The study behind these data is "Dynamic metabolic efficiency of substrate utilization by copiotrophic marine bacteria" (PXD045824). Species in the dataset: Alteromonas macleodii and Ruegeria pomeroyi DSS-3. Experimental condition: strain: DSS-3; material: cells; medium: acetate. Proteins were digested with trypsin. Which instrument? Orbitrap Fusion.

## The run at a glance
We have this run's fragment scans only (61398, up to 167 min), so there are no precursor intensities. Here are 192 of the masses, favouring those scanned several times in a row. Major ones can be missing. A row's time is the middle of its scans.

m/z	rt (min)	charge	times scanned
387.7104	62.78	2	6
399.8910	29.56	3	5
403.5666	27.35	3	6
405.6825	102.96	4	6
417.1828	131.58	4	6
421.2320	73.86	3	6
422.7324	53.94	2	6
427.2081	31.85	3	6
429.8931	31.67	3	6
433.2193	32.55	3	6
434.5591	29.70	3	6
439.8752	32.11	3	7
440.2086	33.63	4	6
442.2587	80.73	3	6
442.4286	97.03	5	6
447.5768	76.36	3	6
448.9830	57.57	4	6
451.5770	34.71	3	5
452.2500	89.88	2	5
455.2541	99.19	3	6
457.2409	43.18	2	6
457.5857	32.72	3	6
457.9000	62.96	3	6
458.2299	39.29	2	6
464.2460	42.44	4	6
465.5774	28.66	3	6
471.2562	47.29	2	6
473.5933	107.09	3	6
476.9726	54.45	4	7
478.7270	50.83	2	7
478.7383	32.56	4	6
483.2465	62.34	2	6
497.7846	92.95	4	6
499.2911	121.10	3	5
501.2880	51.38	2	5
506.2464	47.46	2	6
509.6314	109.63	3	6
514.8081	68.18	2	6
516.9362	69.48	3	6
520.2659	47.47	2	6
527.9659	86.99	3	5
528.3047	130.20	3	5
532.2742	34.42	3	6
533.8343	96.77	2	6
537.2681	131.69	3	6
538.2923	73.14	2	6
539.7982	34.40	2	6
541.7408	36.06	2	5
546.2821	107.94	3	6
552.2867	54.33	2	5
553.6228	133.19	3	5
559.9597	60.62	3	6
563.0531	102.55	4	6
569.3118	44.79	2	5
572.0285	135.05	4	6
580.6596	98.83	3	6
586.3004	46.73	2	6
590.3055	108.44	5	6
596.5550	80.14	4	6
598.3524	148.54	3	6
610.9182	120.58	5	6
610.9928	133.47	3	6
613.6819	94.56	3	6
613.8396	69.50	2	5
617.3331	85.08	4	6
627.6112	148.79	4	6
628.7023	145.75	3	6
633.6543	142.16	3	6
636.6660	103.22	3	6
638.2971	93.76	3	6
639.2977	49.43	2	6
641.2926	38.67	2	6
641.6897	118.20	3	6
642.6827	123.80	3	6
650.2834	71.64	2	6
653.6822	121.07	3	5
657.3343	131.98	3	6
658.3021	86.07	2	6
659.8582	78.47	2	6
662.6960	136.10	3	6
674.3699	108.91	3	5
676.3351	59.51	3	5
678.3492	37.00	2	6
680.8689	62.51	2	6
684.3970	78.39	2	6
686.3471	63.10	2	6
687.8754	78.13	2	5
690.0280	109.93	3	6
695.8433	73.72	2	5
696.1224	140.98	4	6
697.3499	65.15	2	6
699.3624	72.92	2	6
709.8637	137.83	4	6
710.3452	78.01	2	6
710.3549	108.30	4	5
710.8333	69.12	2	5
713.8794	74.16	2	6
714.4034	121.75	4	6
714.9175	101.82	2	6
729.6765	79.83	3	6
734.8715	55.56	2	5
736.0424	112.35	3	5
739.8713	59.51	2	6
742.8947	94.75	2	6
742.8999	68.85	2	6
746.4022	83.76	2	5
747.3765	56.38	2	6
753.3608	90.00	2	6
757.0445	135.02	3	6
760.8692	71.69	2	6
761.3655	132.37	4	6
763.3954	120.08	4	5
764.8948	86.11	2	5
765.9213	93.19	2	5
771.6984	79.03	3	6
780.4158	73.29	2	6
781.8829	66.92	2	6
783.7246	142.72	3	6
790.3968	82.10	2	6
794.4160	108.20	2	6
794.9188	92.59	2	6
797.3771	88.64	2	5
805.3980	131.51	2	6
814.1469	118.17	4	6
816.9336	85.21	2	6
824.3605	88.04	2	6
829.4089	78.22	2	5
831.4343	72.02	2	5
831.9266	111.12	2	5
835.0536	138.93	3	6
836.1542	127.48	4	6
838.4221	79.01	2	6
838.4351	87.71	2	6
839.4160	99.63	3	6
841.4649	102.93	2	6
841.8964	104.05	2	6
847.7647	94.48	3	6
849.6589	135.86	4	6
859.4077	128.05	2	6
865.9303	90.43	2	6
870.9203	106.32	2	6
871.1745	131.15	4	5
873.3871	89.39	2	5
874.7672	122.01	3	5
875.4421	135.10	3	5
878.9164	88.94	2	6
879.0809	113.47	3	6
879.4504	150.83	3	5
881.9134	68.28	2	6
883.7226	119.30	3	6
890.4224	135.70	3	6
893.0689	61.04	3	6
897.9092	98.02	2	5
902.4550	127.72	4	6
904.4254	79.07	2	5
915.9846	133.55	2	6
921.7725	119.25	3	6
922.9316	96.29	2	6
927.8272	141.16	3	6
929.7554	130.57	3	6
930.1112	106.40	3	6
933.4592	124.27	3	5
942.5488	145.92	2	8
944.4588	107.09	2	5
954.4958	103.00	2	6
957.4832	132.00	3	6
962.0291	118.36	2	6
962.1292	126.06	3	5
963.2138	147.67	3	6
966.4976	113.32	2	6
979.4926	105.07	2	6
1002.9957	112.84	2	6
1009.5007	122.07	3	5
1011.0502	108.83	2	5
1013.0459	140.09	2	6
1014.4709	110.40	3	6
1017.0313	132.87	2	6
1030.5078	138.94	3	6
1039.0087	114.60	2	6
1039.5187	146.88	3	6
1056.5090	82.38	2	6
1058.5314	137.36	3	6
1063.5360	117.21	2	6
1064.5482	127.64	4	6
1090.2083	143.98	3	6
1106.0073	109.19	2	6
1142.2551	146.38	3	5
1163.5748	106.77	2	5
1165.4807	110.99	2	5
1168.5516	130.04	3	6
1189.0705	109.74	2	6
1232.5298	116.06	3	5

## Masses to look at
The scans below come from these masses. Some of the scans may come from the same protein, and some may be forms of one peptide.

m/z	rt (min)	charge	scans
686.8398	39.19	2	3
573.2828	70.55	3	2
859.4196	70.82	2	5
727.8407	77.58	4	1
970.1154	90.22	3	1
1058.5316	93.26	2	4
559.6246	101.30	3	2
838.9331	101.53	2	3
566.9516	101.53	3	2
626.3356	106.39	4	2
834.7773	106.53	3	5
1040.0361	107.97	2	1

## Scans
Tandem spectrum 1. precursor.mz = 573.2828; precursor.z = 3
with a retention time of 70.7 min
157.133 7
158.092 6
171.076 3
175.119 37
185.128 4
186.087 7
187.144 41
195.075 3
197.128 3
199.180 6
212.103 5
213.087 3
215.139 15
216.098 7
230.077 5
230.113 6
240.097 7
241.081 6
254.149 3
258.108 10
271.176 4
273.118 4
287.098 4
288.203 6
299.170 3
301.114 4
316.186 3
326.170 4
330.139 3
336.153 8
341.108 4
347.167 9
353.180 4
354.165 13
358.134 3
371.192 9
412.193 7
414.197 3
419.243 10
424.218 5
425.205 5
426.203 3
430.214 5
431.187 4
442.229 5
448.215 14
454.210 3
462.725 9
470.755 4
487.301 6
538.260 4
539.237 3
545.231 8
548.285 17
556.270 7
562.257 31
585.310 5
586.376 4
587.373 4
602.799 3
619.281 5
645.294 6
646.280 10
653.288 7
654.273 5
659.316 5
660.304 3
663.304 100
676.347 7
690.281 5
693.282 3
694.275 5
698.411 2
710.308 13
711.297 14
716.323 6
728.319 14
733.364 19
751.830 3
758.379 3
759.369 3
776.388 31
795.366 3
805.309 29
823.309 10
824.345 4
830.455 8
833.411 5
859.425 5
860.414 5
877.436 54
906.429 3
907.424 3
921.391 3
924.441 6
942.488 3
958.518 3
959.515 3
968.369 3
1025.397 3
Candidates, best first:
#1 QELANDGITITNTGDR [very strong, 99%]
From: OmpA domain protein (SPO3576, Q5LMI7)
Assigned peaks:
ion	m/z
internal-LA-CO	157.133
y1-NH3	158.092
y1	175.119
internal-LA	185.128
internal-AN	186.087
internal-IT-CO	187.144
internal-IT-H2O	197.128
internal-IT	215.139
y4-NH3²⁺	216.098
internal-ND	230.077
a2	230.113
b2-H2O	240.097
b2-NH3	241.081
b2	258.108
y2-NH3	273.118
internal-NDG	287.098
internal-LAN	299.170
internal-AND	301.114
internal-TIT	316.186
y3-NH3	330.139
y3	347.167
b3-H2O	353.180
b3-NH3	354.165
internal-ANDG	358.134
b3	371.192
internal-LAND	414.197
b4-H2O	424.218
b4-NH3	425.205
y8-H2O²⁺	430.214
y4-NH3	431.187
b4	442.229
y4	448.215
b5-H2O	538.260
y5-NH3	545.231
b5	556.270
y5	562.257
y6-H2O	645.294
y6-NH3	646.280
b6-H2O	653.288
b6-NH3	654.273
y6	663.304
b7-H2O	710.308
b7-NH3	711.297
b7	728.319
y7-H2O	758.379
y7-NH3	759.369
y7	776.388
y8-H2O	859.425
y8-NH3	860.414
y8	877.436
b9-H2O	924.441
Likely interfering peptide: ESGRYDDYGQEMLR (3+), giving y2 288.203, y3 419.243, y4 548.285, y5 676.347, y6 733.364

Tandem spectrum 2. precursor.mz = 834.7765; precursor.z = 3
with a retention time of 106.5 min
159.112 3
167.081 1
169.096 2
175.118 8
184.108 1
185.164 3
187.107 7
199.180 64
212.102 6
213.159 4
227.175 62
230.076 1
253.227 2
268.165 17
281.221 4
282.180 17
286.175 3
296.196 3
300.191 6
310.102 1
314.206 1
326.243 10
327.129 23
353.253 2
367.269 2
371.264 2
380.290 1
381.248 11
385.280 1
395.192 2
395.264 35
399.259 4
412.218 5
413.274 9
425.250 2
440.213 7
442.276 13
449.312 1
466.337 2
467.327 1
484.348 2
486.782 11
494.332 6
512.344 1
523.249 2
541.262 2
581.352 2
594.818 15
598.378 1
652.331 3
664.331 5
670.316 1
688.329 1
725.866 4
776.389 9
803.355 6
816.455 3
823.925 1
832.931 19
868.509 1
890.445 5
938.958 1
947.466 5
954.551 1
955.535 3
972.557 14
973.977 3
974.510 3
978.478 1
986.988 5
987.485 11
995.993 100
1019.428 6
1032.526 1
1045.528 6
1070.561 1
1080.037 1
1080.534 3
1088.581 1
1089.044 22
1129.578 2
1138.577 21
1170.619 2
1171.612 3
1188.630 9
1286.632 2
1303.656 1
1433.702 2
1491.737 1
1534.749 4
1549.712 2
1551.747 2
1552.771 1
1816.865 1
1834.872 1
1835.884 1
Candidates, best first:
#1 LIVSVPNDITFDTDSSTVRPGLR [very strong, 99%]
From: OmpA domain protein (SPO3576, Q5LMI7)
Assigned peaks:
ion	m/z
internal-VS-CO	159.112
internal-VS-H2O	169.096
y1	175.118
internal-PN-CO	184.108
internal-IV-CO	185.164
internal-VS	187.107
a2	199.180
internal-PN	212.102
internal-IV	213.159
b2	227.175
internal-ND	230.076
internal-PGL	268.165
internal-IVS-H2O	282.180
internal-VSV	286.175
internal-IVS	300.191
b3	326.243
internal-PND	327.129
a4	385.280
b4-H2O	395.264
internal-IVSV	399.259
b4	413.274
y4-NH3	425.250
internal-PNDI	440.213
y4	442.276
a5	484.348
y9²⁺	486.782
b5-H2O	494.332
b5	512.344
internal-PNDIT	541.262
y5-NH3	581.352
y11²⁺	594.818
y5	598.378
y12²⁺	652.331
internal-PNDITF	688.329
y13²⁺	725.866
y14²⁺	776.389
y15-H2O²⁺	823.925
y15²⁺	832.931
y16²⁺	890.445
y17-NH3²⁺	938.958
y17²⁺	947.466
y9-H2O	954.551
y9-NH3	955.535
y9	972.557
y18-H2O²⁺	986.988
y18-NH3²⁺	987.485
y18²⁺	995.993
y19²⁺	1045.528
y10-NH3	1070.561
y20-H2O²⁺	1080.037
y20-NH3²⁺	1080.534
y20²⁺	1089.044
y21-H2O²⁺	1129.578
y21²⁺	1138.577
y11-H2O	1170.619
y11-NH3	1171.612
y11	1188.630
y12-NH3	1286.632
y12	1303.656
y13-NH3	1433.702
y14-NH3	1534.749

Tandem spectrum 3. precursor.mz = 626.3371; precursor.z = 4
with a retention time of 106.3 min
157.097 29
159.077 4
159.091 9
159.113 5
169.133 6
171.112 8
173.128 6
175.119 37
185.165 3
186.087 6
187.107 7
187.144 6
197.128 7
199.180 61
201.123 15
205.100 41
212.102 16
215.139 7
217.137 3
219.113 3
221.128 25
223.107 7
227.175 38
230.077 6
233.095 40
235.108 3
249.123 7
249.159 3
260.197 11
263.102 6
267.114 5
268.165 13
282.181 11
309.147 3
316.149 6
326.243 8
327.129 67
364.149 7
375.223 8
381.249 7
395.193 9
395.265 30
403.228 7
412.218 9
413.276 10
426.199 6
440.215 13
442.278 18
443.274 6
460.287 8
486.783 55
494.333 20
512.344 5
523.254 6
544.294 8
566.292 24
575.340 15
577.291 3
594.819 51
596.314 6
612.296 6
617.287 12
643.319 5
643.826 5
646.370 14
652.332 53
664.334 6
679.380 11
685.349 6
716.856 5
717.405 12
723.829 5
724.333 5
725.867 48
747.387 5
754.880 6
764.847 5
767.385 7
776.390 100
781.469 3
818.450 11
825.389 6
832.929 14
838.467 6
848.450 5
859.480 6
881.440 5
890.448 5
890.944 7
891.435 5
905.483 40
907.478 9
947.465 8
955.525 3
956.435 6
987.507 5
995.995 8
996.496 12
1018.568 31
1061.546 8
The same neutral mass as scan 2, in a different charge state and at about the same time. Shared peaks include scan 2's y11²⁺, y12²⁺, y13²⁺, y14²⁺, y15²⁺, y16²⁺, y17²⁺ and y18²⁺.
Candidates, best first:
#1 LIVSVPNDITFDTDSSTVRPGLR [very strong, 99%]
From: OmpA domain protein (SPO3576, Q5LMI7)
Assigned peaks:
ion	m/z
internal-VS-CO	159.113
internal-VP-CO	169.133
internal-TV-CO	173.128
y1	175.119
internal-VS	187.107
internal-IT-CO	187.144
internal-VP	197.128
a2	199.180
internal-TV	201.123
internal-PN	212.102
internal-IT	215.139
internal-TF-CO	221.128
b2	227.175
internal-ND	230.077
internal-FD-CO	235.108
internal-TF	249.123
internal-FD	263.102
internal-PGL	268.165
b3	326.243
internal-PND	327.129
internal-TFD	364.149
b4-H2O	395.265
b4	413.276
internal-VPND	426.199
internal-PNDI	440.215
y4	442.278
y9²⁺	486.783
b5-H2O	494.333
b5	512.344
y10²⁺	544.294
y11²⁺	594.819
y12-NH3²⁺	643.826
y12²⁺	652.332
y18³⁺	664.334
y13-H2O²⁺	716.856
y13²⁺	725.867
y14-H2O²⁺	767.385
y14²⁺	776.390
y7-NH3	781.469
y15²⁺	832.929
b8	838.467
y16-H2O²⁺	881.440
y16²⁺	890.448
y16²⁺ isotope	890.944
y17²⁺	947.465
y9-NH3	955.525
y18²⁺	995.995
y18²⁺ isotope	996.496
Likely interfering peptide: VADNITAMSDGNLTVDLK (3+), giving b2 171.112, y2 260.197, y3 375.223, y5 575.340, b7 685.349, y10 1061.546

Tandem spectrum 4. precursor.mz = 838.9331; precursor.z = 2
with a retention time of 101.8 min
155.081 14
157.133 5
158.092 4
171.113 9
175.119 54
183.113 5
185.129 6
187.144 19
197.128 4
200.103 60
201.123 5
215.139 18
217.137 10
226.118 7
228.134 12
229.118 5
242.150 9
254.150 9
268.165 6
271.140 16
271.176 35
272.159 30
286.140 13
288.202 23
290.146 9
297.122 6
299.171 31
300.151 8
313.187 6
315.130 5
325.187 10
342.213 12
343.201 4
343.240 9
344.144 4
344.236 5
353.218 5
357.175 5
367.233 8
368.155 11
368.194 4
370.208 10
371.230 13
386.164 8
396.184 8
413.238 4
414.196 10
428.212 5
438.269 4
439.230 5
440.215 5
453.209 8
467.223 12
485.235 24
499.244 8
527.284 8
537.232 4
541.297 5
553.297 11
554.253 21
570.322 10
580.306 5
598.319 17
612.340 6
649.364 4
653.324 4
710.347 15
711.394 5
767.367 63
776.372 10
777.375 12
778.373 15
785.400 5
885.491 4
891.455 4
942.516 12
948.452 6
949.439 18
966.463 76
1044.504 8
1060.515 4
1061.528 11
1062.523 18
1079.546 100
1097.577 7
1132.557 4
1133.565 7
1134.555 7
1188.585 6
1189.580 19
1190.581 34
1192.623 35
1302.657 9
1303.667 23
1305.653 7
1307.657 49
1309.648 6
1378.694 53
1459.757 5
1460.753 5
Candidates, best first:
#1 AGAVADILQAGGVTYDR [very strong, 99%]
From: OmpA domain protein (SPO3576, Q5LMI7)
Assigned peaks:
ion	m/z
y1-NH3	158.092
internal-AV	171.113
y1	175.119
internal-VT-H2O	183.113
b3	200.103
internal-VT	201.123
internal-GAV	228.134
internal-DI	229.118
internal-LQ	242.150
a4	271.176
internal-VAD	286.140
y2	290.146
b4	299.171
internal-LQA	313.187
a5	342.213
internal-AVAD	357.175
b5	370.208
internal-ADIL	413.238
y3	453.209
b6-H2O	467.223
b6	485.235
y4-NH3	537.232
y4	554.253
a7	570.322
b7-H2O	580.306
b7	598.319
y5	653.324
y6	710.347
y7	767.367
y9-H2O	948.452
y9-NH3	949.439
y9	966.463
y10-H2O	1061.528
y10-NH3	1062.523
y10	1079.546
y11	1192.623
y12	1307.657
y13	1378.694
y14-H2O	1459.757
y14-H2O isotope	1460.753

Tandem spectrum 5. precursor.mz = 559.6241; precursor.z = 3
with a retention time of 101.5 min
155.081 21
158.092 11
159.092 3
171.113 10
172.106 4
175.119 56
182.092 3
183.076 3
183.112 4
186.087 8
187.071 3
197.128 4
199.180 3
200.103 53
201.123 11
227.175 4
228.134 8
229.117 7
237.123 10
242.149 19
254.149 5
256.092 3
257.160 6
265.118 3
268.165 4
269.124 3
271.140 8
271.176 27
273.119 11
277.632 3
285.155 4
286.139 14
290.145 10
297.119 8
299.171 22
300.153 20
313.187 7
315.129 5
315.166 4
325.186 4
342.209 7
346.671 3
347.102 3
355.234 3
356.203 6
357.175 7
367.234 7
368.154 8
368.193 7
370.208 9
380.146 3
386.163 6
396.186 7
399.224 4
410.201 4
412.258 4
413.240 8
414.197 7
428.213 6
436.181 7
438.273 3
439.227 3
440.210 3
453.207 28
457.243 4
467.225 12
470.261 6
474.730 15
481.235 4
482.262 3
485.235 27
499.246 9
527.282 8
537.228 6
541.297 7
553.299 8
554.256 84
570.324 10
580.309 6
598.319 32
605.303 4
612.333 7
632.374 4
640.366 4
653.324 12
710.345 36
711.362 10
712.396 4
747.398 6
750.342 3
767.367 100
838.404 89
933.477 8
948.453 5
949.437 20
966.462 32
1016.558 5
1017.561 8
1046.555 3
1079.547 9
The same neutral mass as scan 4, at another charge and at about the same time. The peaks in common include scan 4's y2, y3, y4, y5, y6, y7, y9 and y10.
Candidates, best first:
#1 AGAVADILQAGGVTYDR [very strong, 99%]
From: OmpA domain protein (SPO3576, Q5LMI7)
Assigned peaks:
ion	m/z
y1-NH3	158.092
internal-AV	171.113
a3	172.106
y1	175.119
b3-H2O	182.092
internal-VT-H2O	183.112
internal-AGG	186.087
internal-AD	187.071
internal-IL-CO	199.180
b3	200.103
internal-VT	201.123
internal-IL	227.175
internal-GAV	228.134
internal-DI	229.117
internal-TY-CO	237.123
internal-LQ	242.149
internal-TY	265.118
a4	271.176
y2-NH3	273.119
y4²⁺	277.632
internal-AGGV	285.155
internal-VAD	286.139
y2	290.145
b4	299.171
internal-ADI	300.153
internal-LQA	313.187
internal-GGVT	315.166
y6-H2O²⁺	346.671
internal-ILQ	355.234
internal-AVAD	357.175
b5	370.208
internal-TYD	380.146
internal-VADI	399.224
internal-ADIL	413.240
y3-NH3	436.181
y3	453.207
a6	457.243
b6-H2O	467.225
internal-DILQ	470.261
y9-H2O²⁺	474.730
b6	485.235
y4-NH3	537.228
y4	554.256
a7	570.324
b7-H2O	580.309
b7	598.319
y5	653.324
y6	710.345
y7-NH3	750.342
y7	767.367
y8	838.404
y9-H2O	948.453
y9-NH3	949.437
y9	966.462
y10	1079.547

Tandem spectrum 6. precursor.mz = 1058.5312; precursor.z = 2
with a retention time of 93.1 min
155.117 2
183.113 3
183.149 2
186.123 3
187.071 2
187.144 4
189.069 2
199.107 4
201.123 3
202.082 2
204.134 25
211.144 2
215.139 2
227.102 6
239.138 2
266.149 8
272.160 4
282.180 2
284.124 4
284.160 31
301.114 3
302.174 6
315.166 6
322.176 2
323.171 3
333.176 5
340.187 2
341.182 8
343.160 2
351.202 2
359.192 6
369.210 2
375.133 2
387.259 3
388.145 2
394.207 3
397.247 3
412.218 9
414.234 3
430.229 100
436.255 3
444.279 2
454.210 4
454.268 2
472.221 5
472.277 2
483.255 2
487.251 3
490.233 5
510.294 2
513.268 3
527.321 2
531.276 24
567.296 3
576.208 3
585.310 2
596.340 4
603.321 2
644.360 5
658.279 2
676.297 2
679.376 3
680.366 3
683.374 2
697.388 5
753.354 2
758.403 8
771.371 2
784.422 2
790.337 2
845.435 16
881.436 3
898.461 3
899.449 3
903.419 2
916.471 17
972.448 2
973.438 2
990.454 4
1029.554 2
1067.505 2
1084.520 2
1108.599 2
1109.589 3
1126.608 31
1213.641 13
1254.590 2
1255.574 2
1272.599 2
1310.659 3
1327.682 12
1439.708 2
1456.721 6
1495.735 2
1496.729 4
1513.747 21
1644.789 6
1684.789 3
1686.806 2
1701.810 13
Candidates, best first:
#1 ISTLGMGENSPIASNLTPEGK [very strong, 99%]
From: OmpA domain protein (SPO3576, Q5LMI7)
Assigned peaks:
ion	m/z
b2-H2O	183.113
internal-PI-CO	183.149
y2-H2O	186.123
internal-GE	187.071
internal-TL-CO	187.144
internal-GM	189.069
internal-TP	199.107
b2	201.123
internal-NS	202.082
y2	204.134
internal-PI	211.144
internal-TL	215.139
internal-PE	227.102
internal-TLG	272.160
internal-PIA	282.180
internal-PEG	284.124
b3-H2O	284.160
internal-GEN	301.114
b3	302.174
y3-H2O	315.166
y3	333.176
internal-STLG	359.192
internal-SPIA	369.210
internal-GMGE	375.133
internal-GENS	388.145
b4-H2O	397.247
y4-H2O	412.218
y4	430.229
a5	444.279
b5-H2O	454.268
b5	472.277
internal-PIASN	483.255
y5-H2O	513.268
y5	531.276
b6-H2O	585.310
internal-PIASNL	596.340
b6	603.321
y6	644.360
y7	758.403
b8-H2O	771.371
y8	845.435
y9-H2O	898.461
y9-NH3	899.449
b9	903.419
y9	916.471
b10-H2O	972.448
b10	990.454
y10	1029.554
y11-H2O	1108.599
y11-NH3	1109.589
y11	1126.608
y12	1213.641
b13-NH3	1254.590
y13-NH3	1310.659
y13	1327.682
y14-NH3	1439.708
y14	1456.721
y15-H2O	1495.735
y15-NH3	1496.729
y15	1513.747
y16	1644.789
y17-NH3	1684.789
y17	1701.810

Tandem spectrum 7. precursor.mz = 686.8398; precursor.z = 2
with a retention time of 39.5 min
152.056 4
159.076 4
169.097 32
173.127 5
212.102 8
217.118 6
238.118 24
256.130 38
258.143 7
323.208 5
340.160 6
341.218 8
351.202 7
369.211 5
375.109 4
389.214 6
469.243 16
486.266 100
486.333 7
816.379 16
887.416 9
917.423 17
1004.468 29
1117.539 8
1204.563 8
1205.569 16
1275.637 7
Candidates, best first:
#1 PASLSTNTDPNQK [very strong, 99%]
From: OmpA domain protein (SPO3576, Q5LMI7)
Assigned peaks:
ion	m/z
internal-AS	159.076
b2	169.097
internal-PN	212.102
b3-H2O	238.118
b3	256.130
y2-NH3	258.143
internal-PNQ	340.160
a4	341.218
b4-H2O	351.202
b4	369.211
y3	389.214
y4-NH3	469.243
y4	486.266
y7	816.379
b9	887.416
y8	917.423
y9	1004.468
y10	1117.539
y11	1204.563
y12	1275.637

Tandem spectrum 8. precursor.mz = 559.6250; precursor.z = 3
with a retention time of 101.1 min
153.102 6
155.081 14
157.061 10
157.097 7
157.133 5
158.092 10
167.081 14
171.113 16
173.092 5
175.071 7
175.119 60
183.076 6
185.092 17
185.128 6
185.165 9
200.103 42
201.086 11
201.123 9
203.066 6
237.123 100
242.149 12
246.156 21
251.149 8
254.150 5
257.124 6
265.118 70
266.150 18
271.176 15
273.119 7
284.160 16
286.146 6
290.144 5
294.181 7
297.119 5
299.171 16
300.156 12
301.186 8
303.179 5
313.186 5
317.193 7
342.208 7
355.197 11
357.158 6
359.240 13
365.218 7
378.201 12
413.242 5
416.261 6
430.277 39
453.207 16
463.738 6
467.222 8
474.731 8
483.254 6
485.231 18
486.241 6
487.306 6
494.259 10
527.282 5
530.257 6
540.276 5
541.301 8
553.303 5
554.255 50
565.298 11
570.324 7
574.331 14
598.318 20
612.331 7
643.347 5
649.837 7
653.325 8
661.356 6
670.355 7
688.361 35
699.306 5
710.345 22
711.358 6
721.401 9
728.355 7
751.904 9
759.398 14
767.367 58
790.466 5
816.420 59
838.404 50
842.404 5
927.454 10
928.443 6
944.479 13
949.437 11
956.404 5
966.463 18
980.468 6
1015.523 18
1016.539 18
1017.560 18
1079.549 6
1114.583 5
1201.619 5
Same neutral mass as scan 4, at another charge. The peaks in common include scan 4's y2, y3, y4, y5, y6, y7, y9 and y10.
Candidates, best first:
#1 AGAVADILQAGGVTYDR [very strong, 99%]
From: OmpA domain protein (SPO3576, Q5LMI7)
Assigned peaks:
ion	m/z
y1-NH3	158.092
y1	175.119
b3	200.103
internal-AVA	242.149
internal-QAG	257.124
a4	271.176
y2-NH3	273.119
y2	290.144
b4	299.171
internal-ADI	300.156
internal-LQA	313.186
y3	453.207
b6-H2O	467.222
y9-H2O²⁺	474.731
b6	485.231
y10²⁺	540.276
y4	554.255
a7	570.324
b7	598.318
y5	653.325
y6	710.345
y7	767.367
y8	838.404
y9-NH3	949.437
y9	966.463
y10	1079.549
Likely interfering peptide: TYIPSVAQGAEEALAR (3+), giving y2 246.156, b2 265.118, y3 359.240, b3 378.201, y4 430.277, b6 661.356, y6 688.361, y7 759.398, y8 816.420, y9 944.479, y11 1114.583, y12 1201.619

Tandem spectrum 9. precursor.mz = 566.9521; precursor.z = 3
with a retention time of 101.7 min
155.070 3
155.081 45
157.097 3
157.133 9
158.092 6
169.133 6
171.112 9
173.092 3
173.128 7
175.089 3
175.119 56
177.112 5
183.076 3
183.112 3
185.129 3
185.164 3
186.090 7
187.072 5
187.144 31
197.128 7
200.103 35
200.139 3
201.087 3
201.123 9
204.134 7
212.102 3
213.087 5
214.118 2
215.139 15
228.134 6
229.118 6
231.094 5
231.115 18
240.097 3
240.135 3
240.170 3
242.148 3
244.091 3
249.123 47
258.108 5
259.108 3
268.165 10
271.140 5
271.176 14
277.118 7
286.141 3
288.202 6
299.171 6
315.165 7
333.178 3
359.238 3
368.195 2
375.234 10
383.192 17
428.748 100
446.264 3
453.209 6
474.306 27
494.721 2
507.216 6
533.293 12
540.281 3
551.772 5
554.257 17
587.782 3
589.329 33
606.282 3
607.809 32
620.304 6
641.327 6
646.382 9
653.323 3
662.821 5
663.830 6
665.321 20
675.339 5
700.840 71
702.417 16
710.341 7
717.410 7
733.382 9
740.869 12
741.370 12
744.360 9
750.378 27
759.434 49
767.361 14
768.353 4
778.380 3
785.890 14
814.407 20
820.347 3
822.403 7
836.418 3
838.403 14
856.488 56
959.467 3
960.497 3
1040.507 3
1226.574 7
Relative to scan 8, this peptide measures about 21.98 Da heavier. The peaks in common include scan 8's y1, y3, y4, y5, y6, y7, y8 and y10²⁺. Shifted by that mass: that scan's b6 to 507.216, b7 to 620.304.
Candidates, best first:
#1 AGAVADILQAGGVTYDR with a sodium ion in place of a proton (+21.982 Da) (unlocalised) [strong, 90%]
From: OmpA domain protein (SPO3576, Q5LMI7)
Assigned peaks:
ion	m/z
y1-NH3	158.092
y1	175.119
b3	200.103
internal-GGV	214.118
internal-GAV	228.134
internal-AVA	242.148
a4	271.176
b4	299.171
internal-GGVT	315.165
y3	453.209
b6	507.216
y10²⁺	540.281
y4	554.257
b7	620.304
y5	653.323
y12²⁺	665.321
y13²⁺	700.840
y6	710.341
b8	733.382
y14-H2O²⁺	741.370
y14²⁺	750.378
y7	767.361
y15²⁺	785.890
y16²⁺	814.407
y8	838.403

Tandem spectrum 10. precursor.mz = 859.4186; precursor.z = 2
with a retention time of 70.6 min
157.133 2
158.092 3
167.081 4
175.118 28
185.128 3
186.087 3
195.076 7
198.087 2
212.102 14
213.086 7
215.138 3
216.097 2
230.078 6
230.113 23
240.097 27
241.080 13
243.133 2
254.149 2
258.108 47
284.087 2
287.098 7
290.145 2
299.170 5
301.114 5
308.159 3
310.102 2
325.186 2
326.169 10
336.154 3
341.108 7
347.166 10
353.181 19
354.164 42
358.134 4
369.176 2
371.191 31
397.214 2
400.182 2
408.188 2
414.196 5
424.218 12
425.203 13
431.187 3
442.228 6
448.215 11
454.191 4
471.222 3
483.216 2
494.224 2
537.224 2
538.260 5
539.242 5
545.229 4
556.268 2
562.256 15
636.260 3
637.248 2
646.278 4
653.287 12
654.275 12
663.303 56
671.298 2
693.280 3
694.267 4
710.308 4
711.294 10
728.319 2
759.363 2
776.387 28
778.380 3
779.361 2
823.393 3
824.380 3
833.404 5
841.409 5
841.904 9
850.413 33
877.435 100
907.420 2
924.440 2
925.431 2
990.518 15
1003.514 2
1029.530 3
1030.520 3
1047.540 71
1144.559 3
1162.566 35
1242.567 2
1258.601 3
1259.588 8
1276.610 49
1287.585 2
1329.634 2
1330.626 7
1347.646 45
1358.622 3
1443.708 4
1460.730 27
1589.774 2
The same neutral mass as scan 1, at another charge and at about the same time. Recurring here: that scan's b7, y1, y3, y4, y5, y6, y7 and y8.
Candidates, best first:
#1 QELANDGITITNTGDR [very strong, 99%]
From: OmpA domain protein (SPO3576, Q5LMI7)
Assigned peaks:
ion	m/z
internal-LA-CO	157.133
y1-NH3	158.092
y1	175.118
internal-LA	185.128
internal-AN	186.087
internal-TN-H2O	198.087
internal-IT	215.138
internal-TN	216.097
internal-ND	230.078
a2	230.113
b2-H2O	240.097
b2-NH3	241.080
internal-EL	243.133
b2	258.108
internal-NDG	287.098
y2	290.145
internal-LAN	299.170
internal-AND	301.114
y3	347.166
b3-H2O	353.181
b3-NH3	354.164
internal-ANDG	358.134
b3	371.191
internal-NDGI	400.182
internal-LAND	414.196
b4-H2O	424.218
b4-NH3	425.203
y4-NH3	431.187
b4	442.228
y4	448.215
b5-H2O	538.260
b5-NH3	539.242
y5-NH3	545.229
b5	556.268
y5	562.256
y6-NH3	646.278
b6-H2O	653.287
b6-NH3	654.275
y6	663.303
b6	671.298
b7-H2O	710.308
b7-NH3	711.294
b7	728.319
y7-NH3	759.363
y7	776.387
b8-H2O	823.393
b8-NH3	824.380
b8	841.409
prec-H2O²⁺	850.413
y8	877.435
b9-H2O	924.440
b9-NH3	925.431
y9	990.518
y10-H2O	1029.530
y10-NH3	1030.520
y10	1047.540
y11-H2O	1144.559
y11	1162.566
y12-H2O	1258.601
y12-NH3	1259.588
y12	1276.610
y13-H2O	1329.634
y13-NH3	1330.626
y13	1347.646
y14-NH3	1443.708
y14	1460.730
y15	1589.774

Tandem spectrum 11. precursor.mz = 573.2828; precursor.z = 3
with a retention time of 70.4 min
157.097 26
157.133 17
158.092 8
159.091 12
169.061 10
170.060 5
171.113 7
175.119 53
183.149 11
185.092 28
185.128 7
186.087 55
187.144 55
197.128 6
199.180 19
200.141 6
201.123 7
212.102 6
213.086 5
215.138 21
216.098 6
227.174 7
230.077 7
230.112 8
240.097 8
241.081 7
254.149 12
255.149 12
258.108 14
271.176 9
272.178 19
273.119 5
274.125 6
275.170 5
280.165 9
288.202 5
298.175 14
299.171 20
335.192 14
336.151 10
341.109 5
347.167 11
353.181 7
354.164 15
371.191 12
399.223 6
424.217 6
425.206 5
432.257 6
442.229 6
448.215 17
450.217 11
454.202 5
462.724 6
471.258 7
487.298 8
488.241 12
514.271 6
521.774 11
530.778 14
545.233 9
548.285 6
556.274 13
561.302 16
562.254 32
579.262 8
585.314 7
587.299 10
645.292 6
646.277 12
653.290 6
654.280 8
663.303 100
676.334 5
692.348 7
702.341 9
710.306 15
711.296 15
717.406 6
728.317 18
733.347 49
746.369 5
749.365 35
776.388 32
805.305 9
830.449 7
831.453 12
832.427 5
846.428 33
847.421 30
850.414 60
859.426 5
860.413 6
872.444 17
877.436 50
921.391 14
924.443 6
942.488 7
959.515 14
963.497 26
Same precursor as scan 1 and at about the same time. The peaks in common include that scan's b7, y1, y3, y4, y5, y6, y7 and y8.
Candidates, best first:
#1 QELANDGITITNTGDR [very strong, 99%]
From: OmpA domain protein (SPO3576, Q5LMI7)
Assigned peaks:
ion	m/z
y1-NH3	158.092
y1	175.119
y4-NH3²⁺	216.098
a2	230.112
b2-H2O	240.097
b2-NH3	241.081
b2	258.108
y2-NH3	273.119
internal-LAN	299.171
y3	347.167
b3-H2O	353.181
b3-NH3	354.164
b3	371.191
b4-H2O	424.217
b4-NH3	425.206
b4	442.229
y4	448.215
y5-NH3	545.233
b5	556.274
y5	562.254
y6-H2O	645.292
y6-NH3	646.277
b6-H2O	653.290
y6	663.303
b7-H2O	710.306
b7-NH3	711.296
b7	728.317
y7	776.388
y8-H2O	859.426
y8-NH3	860.413
y8	877.436
b9-H2O	924.443

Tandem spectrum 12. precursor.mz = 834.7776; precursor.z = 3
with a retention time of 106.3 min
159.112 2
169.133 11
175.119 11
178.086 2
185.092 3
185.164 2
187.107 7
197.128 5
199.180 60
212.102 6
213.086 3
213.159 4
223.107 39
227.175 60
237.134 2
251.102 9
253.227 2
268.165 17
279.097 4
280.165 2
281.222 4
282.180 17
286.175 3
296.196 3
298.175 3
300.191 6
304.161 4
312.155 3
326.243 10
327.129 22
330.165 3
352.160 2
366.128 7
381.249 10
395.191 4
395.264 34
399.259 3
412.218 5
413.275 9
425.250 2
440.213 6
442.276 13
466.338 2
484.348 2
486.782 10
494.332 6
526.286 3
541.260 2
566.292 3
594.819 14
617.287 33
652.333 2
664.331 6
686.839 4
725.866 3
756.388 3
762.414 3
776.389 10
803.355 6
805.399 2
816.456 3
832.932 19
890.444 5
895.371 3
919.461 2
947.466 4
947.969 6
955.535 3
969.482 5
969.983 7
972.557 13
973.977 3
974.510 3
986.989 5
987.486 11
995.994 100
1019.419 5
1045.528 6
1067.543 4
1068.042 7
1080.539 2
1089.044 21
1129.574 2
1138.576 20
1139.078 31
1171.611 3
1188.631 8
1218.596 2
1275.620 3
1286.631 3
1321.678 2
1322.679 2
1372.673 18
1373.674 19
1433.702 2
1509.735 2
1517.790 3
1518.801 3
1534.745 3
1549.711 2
Same precursor as scan 2 and at about the same time. The peaks in common include that scan's y14²⁺, y15²⁺, y16²⁺, y17²⁺, y18²⁺, y19²⁺, y20²⁺ and y21²⁺.
Candidates, best first:
#1 LIVSVPNDITFDTDSSTVRPGLR [very strong, 99%]
From: OmpA domain protein (SPO3576, Q5LMI7)
Assigned peaks:
ion	m/z
internal-VS-CO	159.112
internal-VP-CO	169.133
y1	175.119
internal-IV-CO	185.164
internal-VS	187.107
internal-VP	197.128
a2	199.180
internal-PN	212.102
internal-IV	213.159
b2	227.175
internal-PGL	268.165
internal-IVS-H2O	282.180
internal-VSV	286.175
internal-IVS	300.191
internal-DIT-H2O	312.155
b3	326.243
internal-PND	327.129
internal-DIT	330.165
b4-H2O	395.264
internal-IVSV	399.259
b4	413.275
y4-NH3	425.250
internal-PNDI	440.213
y4	442.276
y9²⁺	486.782
b5-H2O	494.332
internal-PNDIT	541.260
y11²⁺	594.819
y12²⁺	652.333
y13²⁺	725.866
y14²⁺	776.389
y15²⁺	832.932
y16²⁺	890.444
y17²⁺	947.466
y17²⁺ isotope	947.969
y9-NH3	955.535
y9	972.557
y18-H2O²⁺	986.989
y18-NH3²⁺	987.486
y18²⁺	995.994
y19²⁺	1045.528
y20-NH3²⁺	1080.539
y20²⁺	1089.044
y21-H2O²⁺	1129.574
y21²⁺	1138.576
y21²⁺ isotope	1139.078
y11-NH3	1171.611
y11	1188.631
y12-NH3	1286.631
y13-NH3	1433.702
y14-NH3	1534.745
Likely interfering peptide: SYDPVTIDVHPGPLLYDPSEER (3+), giving b2 251.102, y2 304.161, b3 366.128, y5 617.287, y7 895.371, y10 1218.596, y11 1275.620, y12 1372.673, y13 1509.735

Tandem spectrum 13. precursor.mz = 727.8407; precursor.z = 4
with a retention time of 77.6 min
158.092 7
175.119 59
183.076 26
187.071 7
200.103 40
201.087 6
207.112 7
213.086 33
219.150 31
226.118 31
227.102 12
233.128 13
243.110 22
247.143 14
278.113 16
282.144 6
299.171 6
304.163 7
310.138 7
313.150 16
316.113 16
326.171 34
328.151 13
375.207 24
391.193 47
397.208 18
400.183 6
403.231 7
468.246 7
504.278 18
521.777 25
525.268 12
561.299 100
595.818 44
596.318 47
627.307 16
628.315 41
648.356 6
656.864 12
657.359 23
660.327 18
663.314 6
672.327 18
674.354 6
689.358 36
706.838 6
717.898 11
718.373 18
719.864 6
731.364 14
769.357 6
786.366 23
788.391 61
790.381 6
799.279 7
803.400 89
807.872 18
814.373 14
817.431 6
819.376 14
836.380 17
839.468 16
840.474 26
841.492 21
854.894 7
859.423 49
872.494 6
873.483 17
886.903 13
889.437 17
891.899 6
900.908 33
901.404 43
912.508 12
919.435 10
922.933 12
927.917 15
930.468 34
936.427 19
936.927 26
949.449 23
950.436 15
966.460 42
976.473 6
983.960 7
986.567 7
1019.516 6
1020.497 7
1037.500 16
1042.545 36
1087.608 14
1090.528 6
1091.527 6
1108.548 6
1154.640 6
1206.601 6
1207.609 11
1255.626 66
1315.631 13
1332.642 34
Candidates, best first:
#1 YPQSSVQVIGHTDSDGEAAYNQGLSER [very strong, 99%]
From: OmpA domain protein (SPO3576, Q5LMI7)
Assigned peaks:
ion	m/z
y1-NH3	158.092
y1	175.119
a2	233.128
b2-H2O	243.110
internal-QGL	299.171
y2	304.163
internal-PQS	313.150
y3	391.193
internal-PQSS	400.183
y4	504.278
y5	561.299
internal-PQSSVQ	627.307
y6-NH3	672.327
y6	689.358
b13²⁺	706.838
y7-NH3	786.366
b7	790.381
y7	803.400
b15²⁺	807.872
b16²⁺	836.380
b8	889.437
b17-H2O²⁺	891.899
b17²⁺	900.908
b17²⁺ isotope	901.404
b18-NH3²⁺	927.917
b18²⁺	936.427
b18²⁺ isotope	936.927
y8-NH3	949.449
y8	966.460
y9	1037.500
y10-H2O	1090.528
y10-NH3	1091.527
y10	1108.548
y25-H2O²⁺	1315.631

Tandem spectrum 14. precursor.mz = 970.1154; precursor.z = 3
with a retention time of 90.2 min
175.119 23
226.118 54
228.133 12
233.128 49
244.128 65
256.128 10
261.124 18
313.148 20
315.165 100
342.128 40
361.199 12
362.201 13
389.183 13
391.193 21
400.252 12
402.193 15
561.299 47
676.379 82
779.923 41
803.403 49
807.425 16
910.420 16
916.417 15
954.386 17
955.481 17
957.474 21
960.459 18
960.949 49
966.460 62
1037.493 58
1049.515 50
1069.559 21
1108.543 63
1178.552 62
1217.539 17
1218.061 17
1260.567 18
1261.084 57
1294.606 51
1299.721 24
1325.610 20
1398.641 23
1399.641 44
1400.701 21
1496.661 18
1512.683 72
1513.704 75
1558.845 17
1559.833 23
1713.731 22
The same neutral mass as scan 13, at another charge, but 13 min later. Shared peaks include scan 13's y1, y3, y5, y7, y8, y9 and y10.
Candidates, best first:
#1 YPQSSVQVIGHTDSDGEAAYNQGLSER [strong, 90%]
From: OmpA domain protein (SPO3576, Q5LMI7)
Assigned peaks:
ion	m/z
y1	175.119
a2	233.128
y4-NH3²⁺	244.128
b2	261.124
internal-PQS	313.148
internal-SVQ	315.165
b3	389.183
y3	391.193
y5	561.299
y7	803.403
y8	966.460
y9	1037.493
y10	1108.543
y24²⁺	1260.567
y12	1294.606
y14	1496.661

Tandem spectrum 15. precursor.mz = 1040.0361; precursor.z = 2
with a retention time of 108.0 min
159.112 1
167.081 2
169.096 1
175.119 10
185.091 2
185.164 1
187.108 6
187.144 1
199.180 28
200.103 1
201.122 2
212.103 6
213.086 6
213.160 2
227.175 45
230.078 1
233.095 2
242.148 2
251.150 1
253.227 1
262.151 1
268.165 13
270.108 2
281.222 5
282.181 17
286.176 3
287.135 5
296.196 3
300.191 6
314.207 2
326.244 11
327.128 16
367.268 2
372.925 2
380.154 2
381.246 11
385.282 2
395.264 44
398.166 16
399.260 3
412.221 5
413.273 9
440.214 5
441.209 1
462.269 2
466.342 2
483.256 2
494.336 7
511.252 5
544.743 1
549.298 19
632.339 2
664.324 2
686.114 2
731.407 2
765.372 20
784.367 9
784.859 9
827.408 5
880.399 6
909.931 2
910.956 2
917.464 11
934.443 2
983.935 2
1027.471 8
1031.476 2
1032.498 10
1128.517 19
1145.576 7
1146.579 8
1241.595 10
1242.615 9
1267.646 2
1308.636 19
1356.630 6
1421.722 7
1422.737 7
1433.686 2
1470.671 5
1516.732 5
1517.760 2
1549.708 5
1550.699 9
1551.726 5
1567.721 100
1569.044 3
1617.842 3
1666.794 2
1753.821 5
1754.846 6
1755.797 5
Compared with scan 2, this peptide measures about 423.25 Da lighter. Shared peaks include scan 2's b2, b3, b4 and y1. Shifted by that mass, divided by the ion's charge: scan 2's y9 to 549.298 (y5 here), y11 to 765.372 (y7 here), y12 to 880.399 (y8 here), y18²⁺ to 784.367 (y14²⁺ here).
Candidates, best first:
#1 LIVSVPNDITFDTDSSTVR [very strong, 99%]
From: OmpA domain protein (SPO3576, Q5LMI7)
Assigned peaks:
ion	m/z
internal-VS-CO	159.112
internal-VS-H2O	169.096
y1	175.119
internal-IV-CO	185.164
internal-VS	187.108
a2	199.180
internal-TV	201.122
internal-PN	212.103
internal-IV	213.160
b2	227.175
internal-ND	230.078
internal-VSV-H2O	268.165
internal-IVS-H2O	282.181
internal-VSV	286.176
internal-IVS	300.191
b3	326.244
internal-PND	327.128
a4	385.282
b4-H2O	395.264
internal-IVSV	399.260
b4	413.273
internal-PNDI	440.214
y4	462.269
b5-H2O	494.336
y5	549.298
y6	664.324
y7	765.372
y14²⁺	784.367
y8	880.399
y9	1027.471
y10	1128.517
y11	1241.595
y12	1356.630
y13	1470.671
y14-H2O	1549.708
y14-NH3	1550.699
y14	1567.721
y15	1666.794
y16	1753.821

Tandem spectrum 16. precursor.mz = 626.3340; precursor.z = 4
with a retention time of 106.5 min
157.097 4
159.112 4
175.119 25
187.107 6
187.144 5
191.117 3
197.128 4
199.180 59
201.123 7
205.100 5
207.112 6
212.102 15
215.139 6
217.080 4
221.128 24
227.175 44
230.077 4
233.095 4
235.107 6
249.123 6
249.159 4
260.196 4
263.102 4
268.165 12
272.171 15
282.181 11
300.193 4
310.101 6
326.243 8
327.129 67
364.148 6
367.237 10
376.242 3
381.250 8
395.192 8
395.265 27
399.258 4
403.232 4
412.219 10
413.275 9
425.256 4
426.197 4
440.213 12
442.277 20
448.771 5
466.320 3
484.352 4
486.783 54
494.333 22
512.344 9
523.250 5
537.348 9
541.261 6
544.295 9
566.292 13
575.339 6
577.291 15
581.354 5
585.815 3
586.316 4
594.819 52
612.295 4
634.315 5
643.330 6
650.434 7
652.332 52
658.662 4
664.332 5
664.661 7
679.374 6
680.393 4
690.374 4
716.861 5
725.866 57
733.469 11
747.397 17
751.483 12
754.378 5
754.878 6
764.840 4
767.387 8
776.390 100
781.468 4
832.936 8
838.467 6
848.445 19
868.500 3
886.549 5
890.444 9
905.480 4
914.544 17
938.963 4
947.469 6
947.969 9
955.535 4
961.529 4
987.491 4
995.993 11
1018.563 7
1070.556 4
Same neutral mass as scan 2, in a different charge state and at about the same time. Recurring here: that scan's y11²⁺, y12²⁺, y13²⁺, y14²⁺, y15²⁺, y16²⁺, y17²⁺ and y18²⁺.
Candidates, best first:
#1 LIVSVPNDITFDTDSSTVRPGLR [very strong, 99%]
From: OmpA domain protein (SPO3576, Q5LMI7)
Assigned peaks:
ion	m/z
internal-VS-CO	159.112
y1	175.119
internal-VS	187.107
internal-IT-CO	187.144
internal-VP	197.128
a2	199.180
internal-TV	201.123
internal-PN	212.102
internal-IT	215.139
internal-DT	217.080
internal-TF-CO	221.128
b2	227.175
internal-ND	230.077
internal-FD-CO	235.107
internal-TF	249.123
internal-FD	263.102
internal-PGL	268.165
internal-IVS-H2O	282.181
internal-IVS	300.193
b3	326.243
internal-PND	327.129
internal-TFD	364.148
b4-H2O	395.265
internal-IVSV	399.258
b4	413.275
internal-VPND	426.197
internal-PNDI	440.213
y4	442.277
a5	484.352
y9²⁺	486.783
b5-H2O	494.333
b5	512.344
internal-PNDIT	541.261
y10²⁺	544.295
y5-NH3	581.354
y11-H2O²⁺	585.815
y11-H2O²⁺ isotope	586.316
y11²⁺	594.819
y12-H2O²⁺	643.330
y12²⁺	652.332
y18³⁺	664.332
y18³⁺ isotope	664.661
y13-H2O²⁺	716.861
y13²⁺	725.866
y14-H2O²⁺	767.387
y14²⁺	776.390
y7-NH3	781.468
y15²⁺	832.936
b8	838.467
y8-NH3	868.500
y16²⁺	890.444
y17-NH3²⁺	938.963
y17²⁺	947.469
y17²⁺ isotope	947.969
y9-NH3	955.535
y18²⁺	995.993
y10-NH3	1070.556
Likely interfering peptide: RVPIALTYITGIGNTSAK (3+), giving b5 537.348, y6 577.291, b6 650.434, y7 690.374, y8 747.397, b7 751.483, y9 848.445, b8 914.544, y10 961.529

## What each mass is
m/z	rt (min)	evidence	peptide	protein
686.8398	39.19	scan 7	PASLSTNTDPNQK	OmpA domain protein (Q5LMI7)
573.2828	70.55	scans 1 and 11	QELANDGITITNTGDR	OmpA domain protein (Q5LMI7)
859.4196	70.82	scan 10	QELANDGITITNTGDR	OmpA domain protein (Q5LMI7)
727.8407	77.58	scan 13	YPQSSVQVIGHTDSDGEAAYNQGLSER	OmpA domain protein (Q5LMI7)
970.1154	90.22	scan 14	YPQSSVQVIGHTDSDGEAAYNQGLSER	OmpA domain protein (Q5LMI7)
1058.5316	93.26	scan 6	ISTLGMGENSPIASNLTPEGK	OmpA domain protein (Q5LMI7)
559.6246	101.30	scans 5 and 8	AGAVADILQAGGVTYDR	OmpA domain protein (Q5LMI7)
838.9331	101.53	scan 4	AGAVADILQAGGVTYDR	OmpA domain protein (Q5LMI7)
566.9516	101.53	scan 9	AGAVADILQAGGVTYDR + a sodium ion in place of a proton (+21.982 Da) (site open)	OmpA domain protein (Q5LMI7)
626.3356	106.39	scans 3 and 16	LIVSVPNDITFDTDSSTVRPGLR	OmpA domain protein (Q5LMI7)
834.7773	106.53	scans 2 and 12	LIVSVPNDITFDTDSSTVRPGLR	OmpA domain protein (Q5LMI7)
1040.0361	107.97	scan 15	LIVSVPNDITFDTDSSTVR	OmpA domain protein (Q5LMI7)

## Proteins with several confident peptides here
- Scans 1, 2, 3, 4, 5, 6, 7, 8, 9, 10, 11, 12, 13, 14, 15 and 16: 7 peptides of OmpA domain protein (SPO3576, Q5LMI7). These scans cover residues 24-36, 91-129, 142-168 and 170-207 of its 221 residues.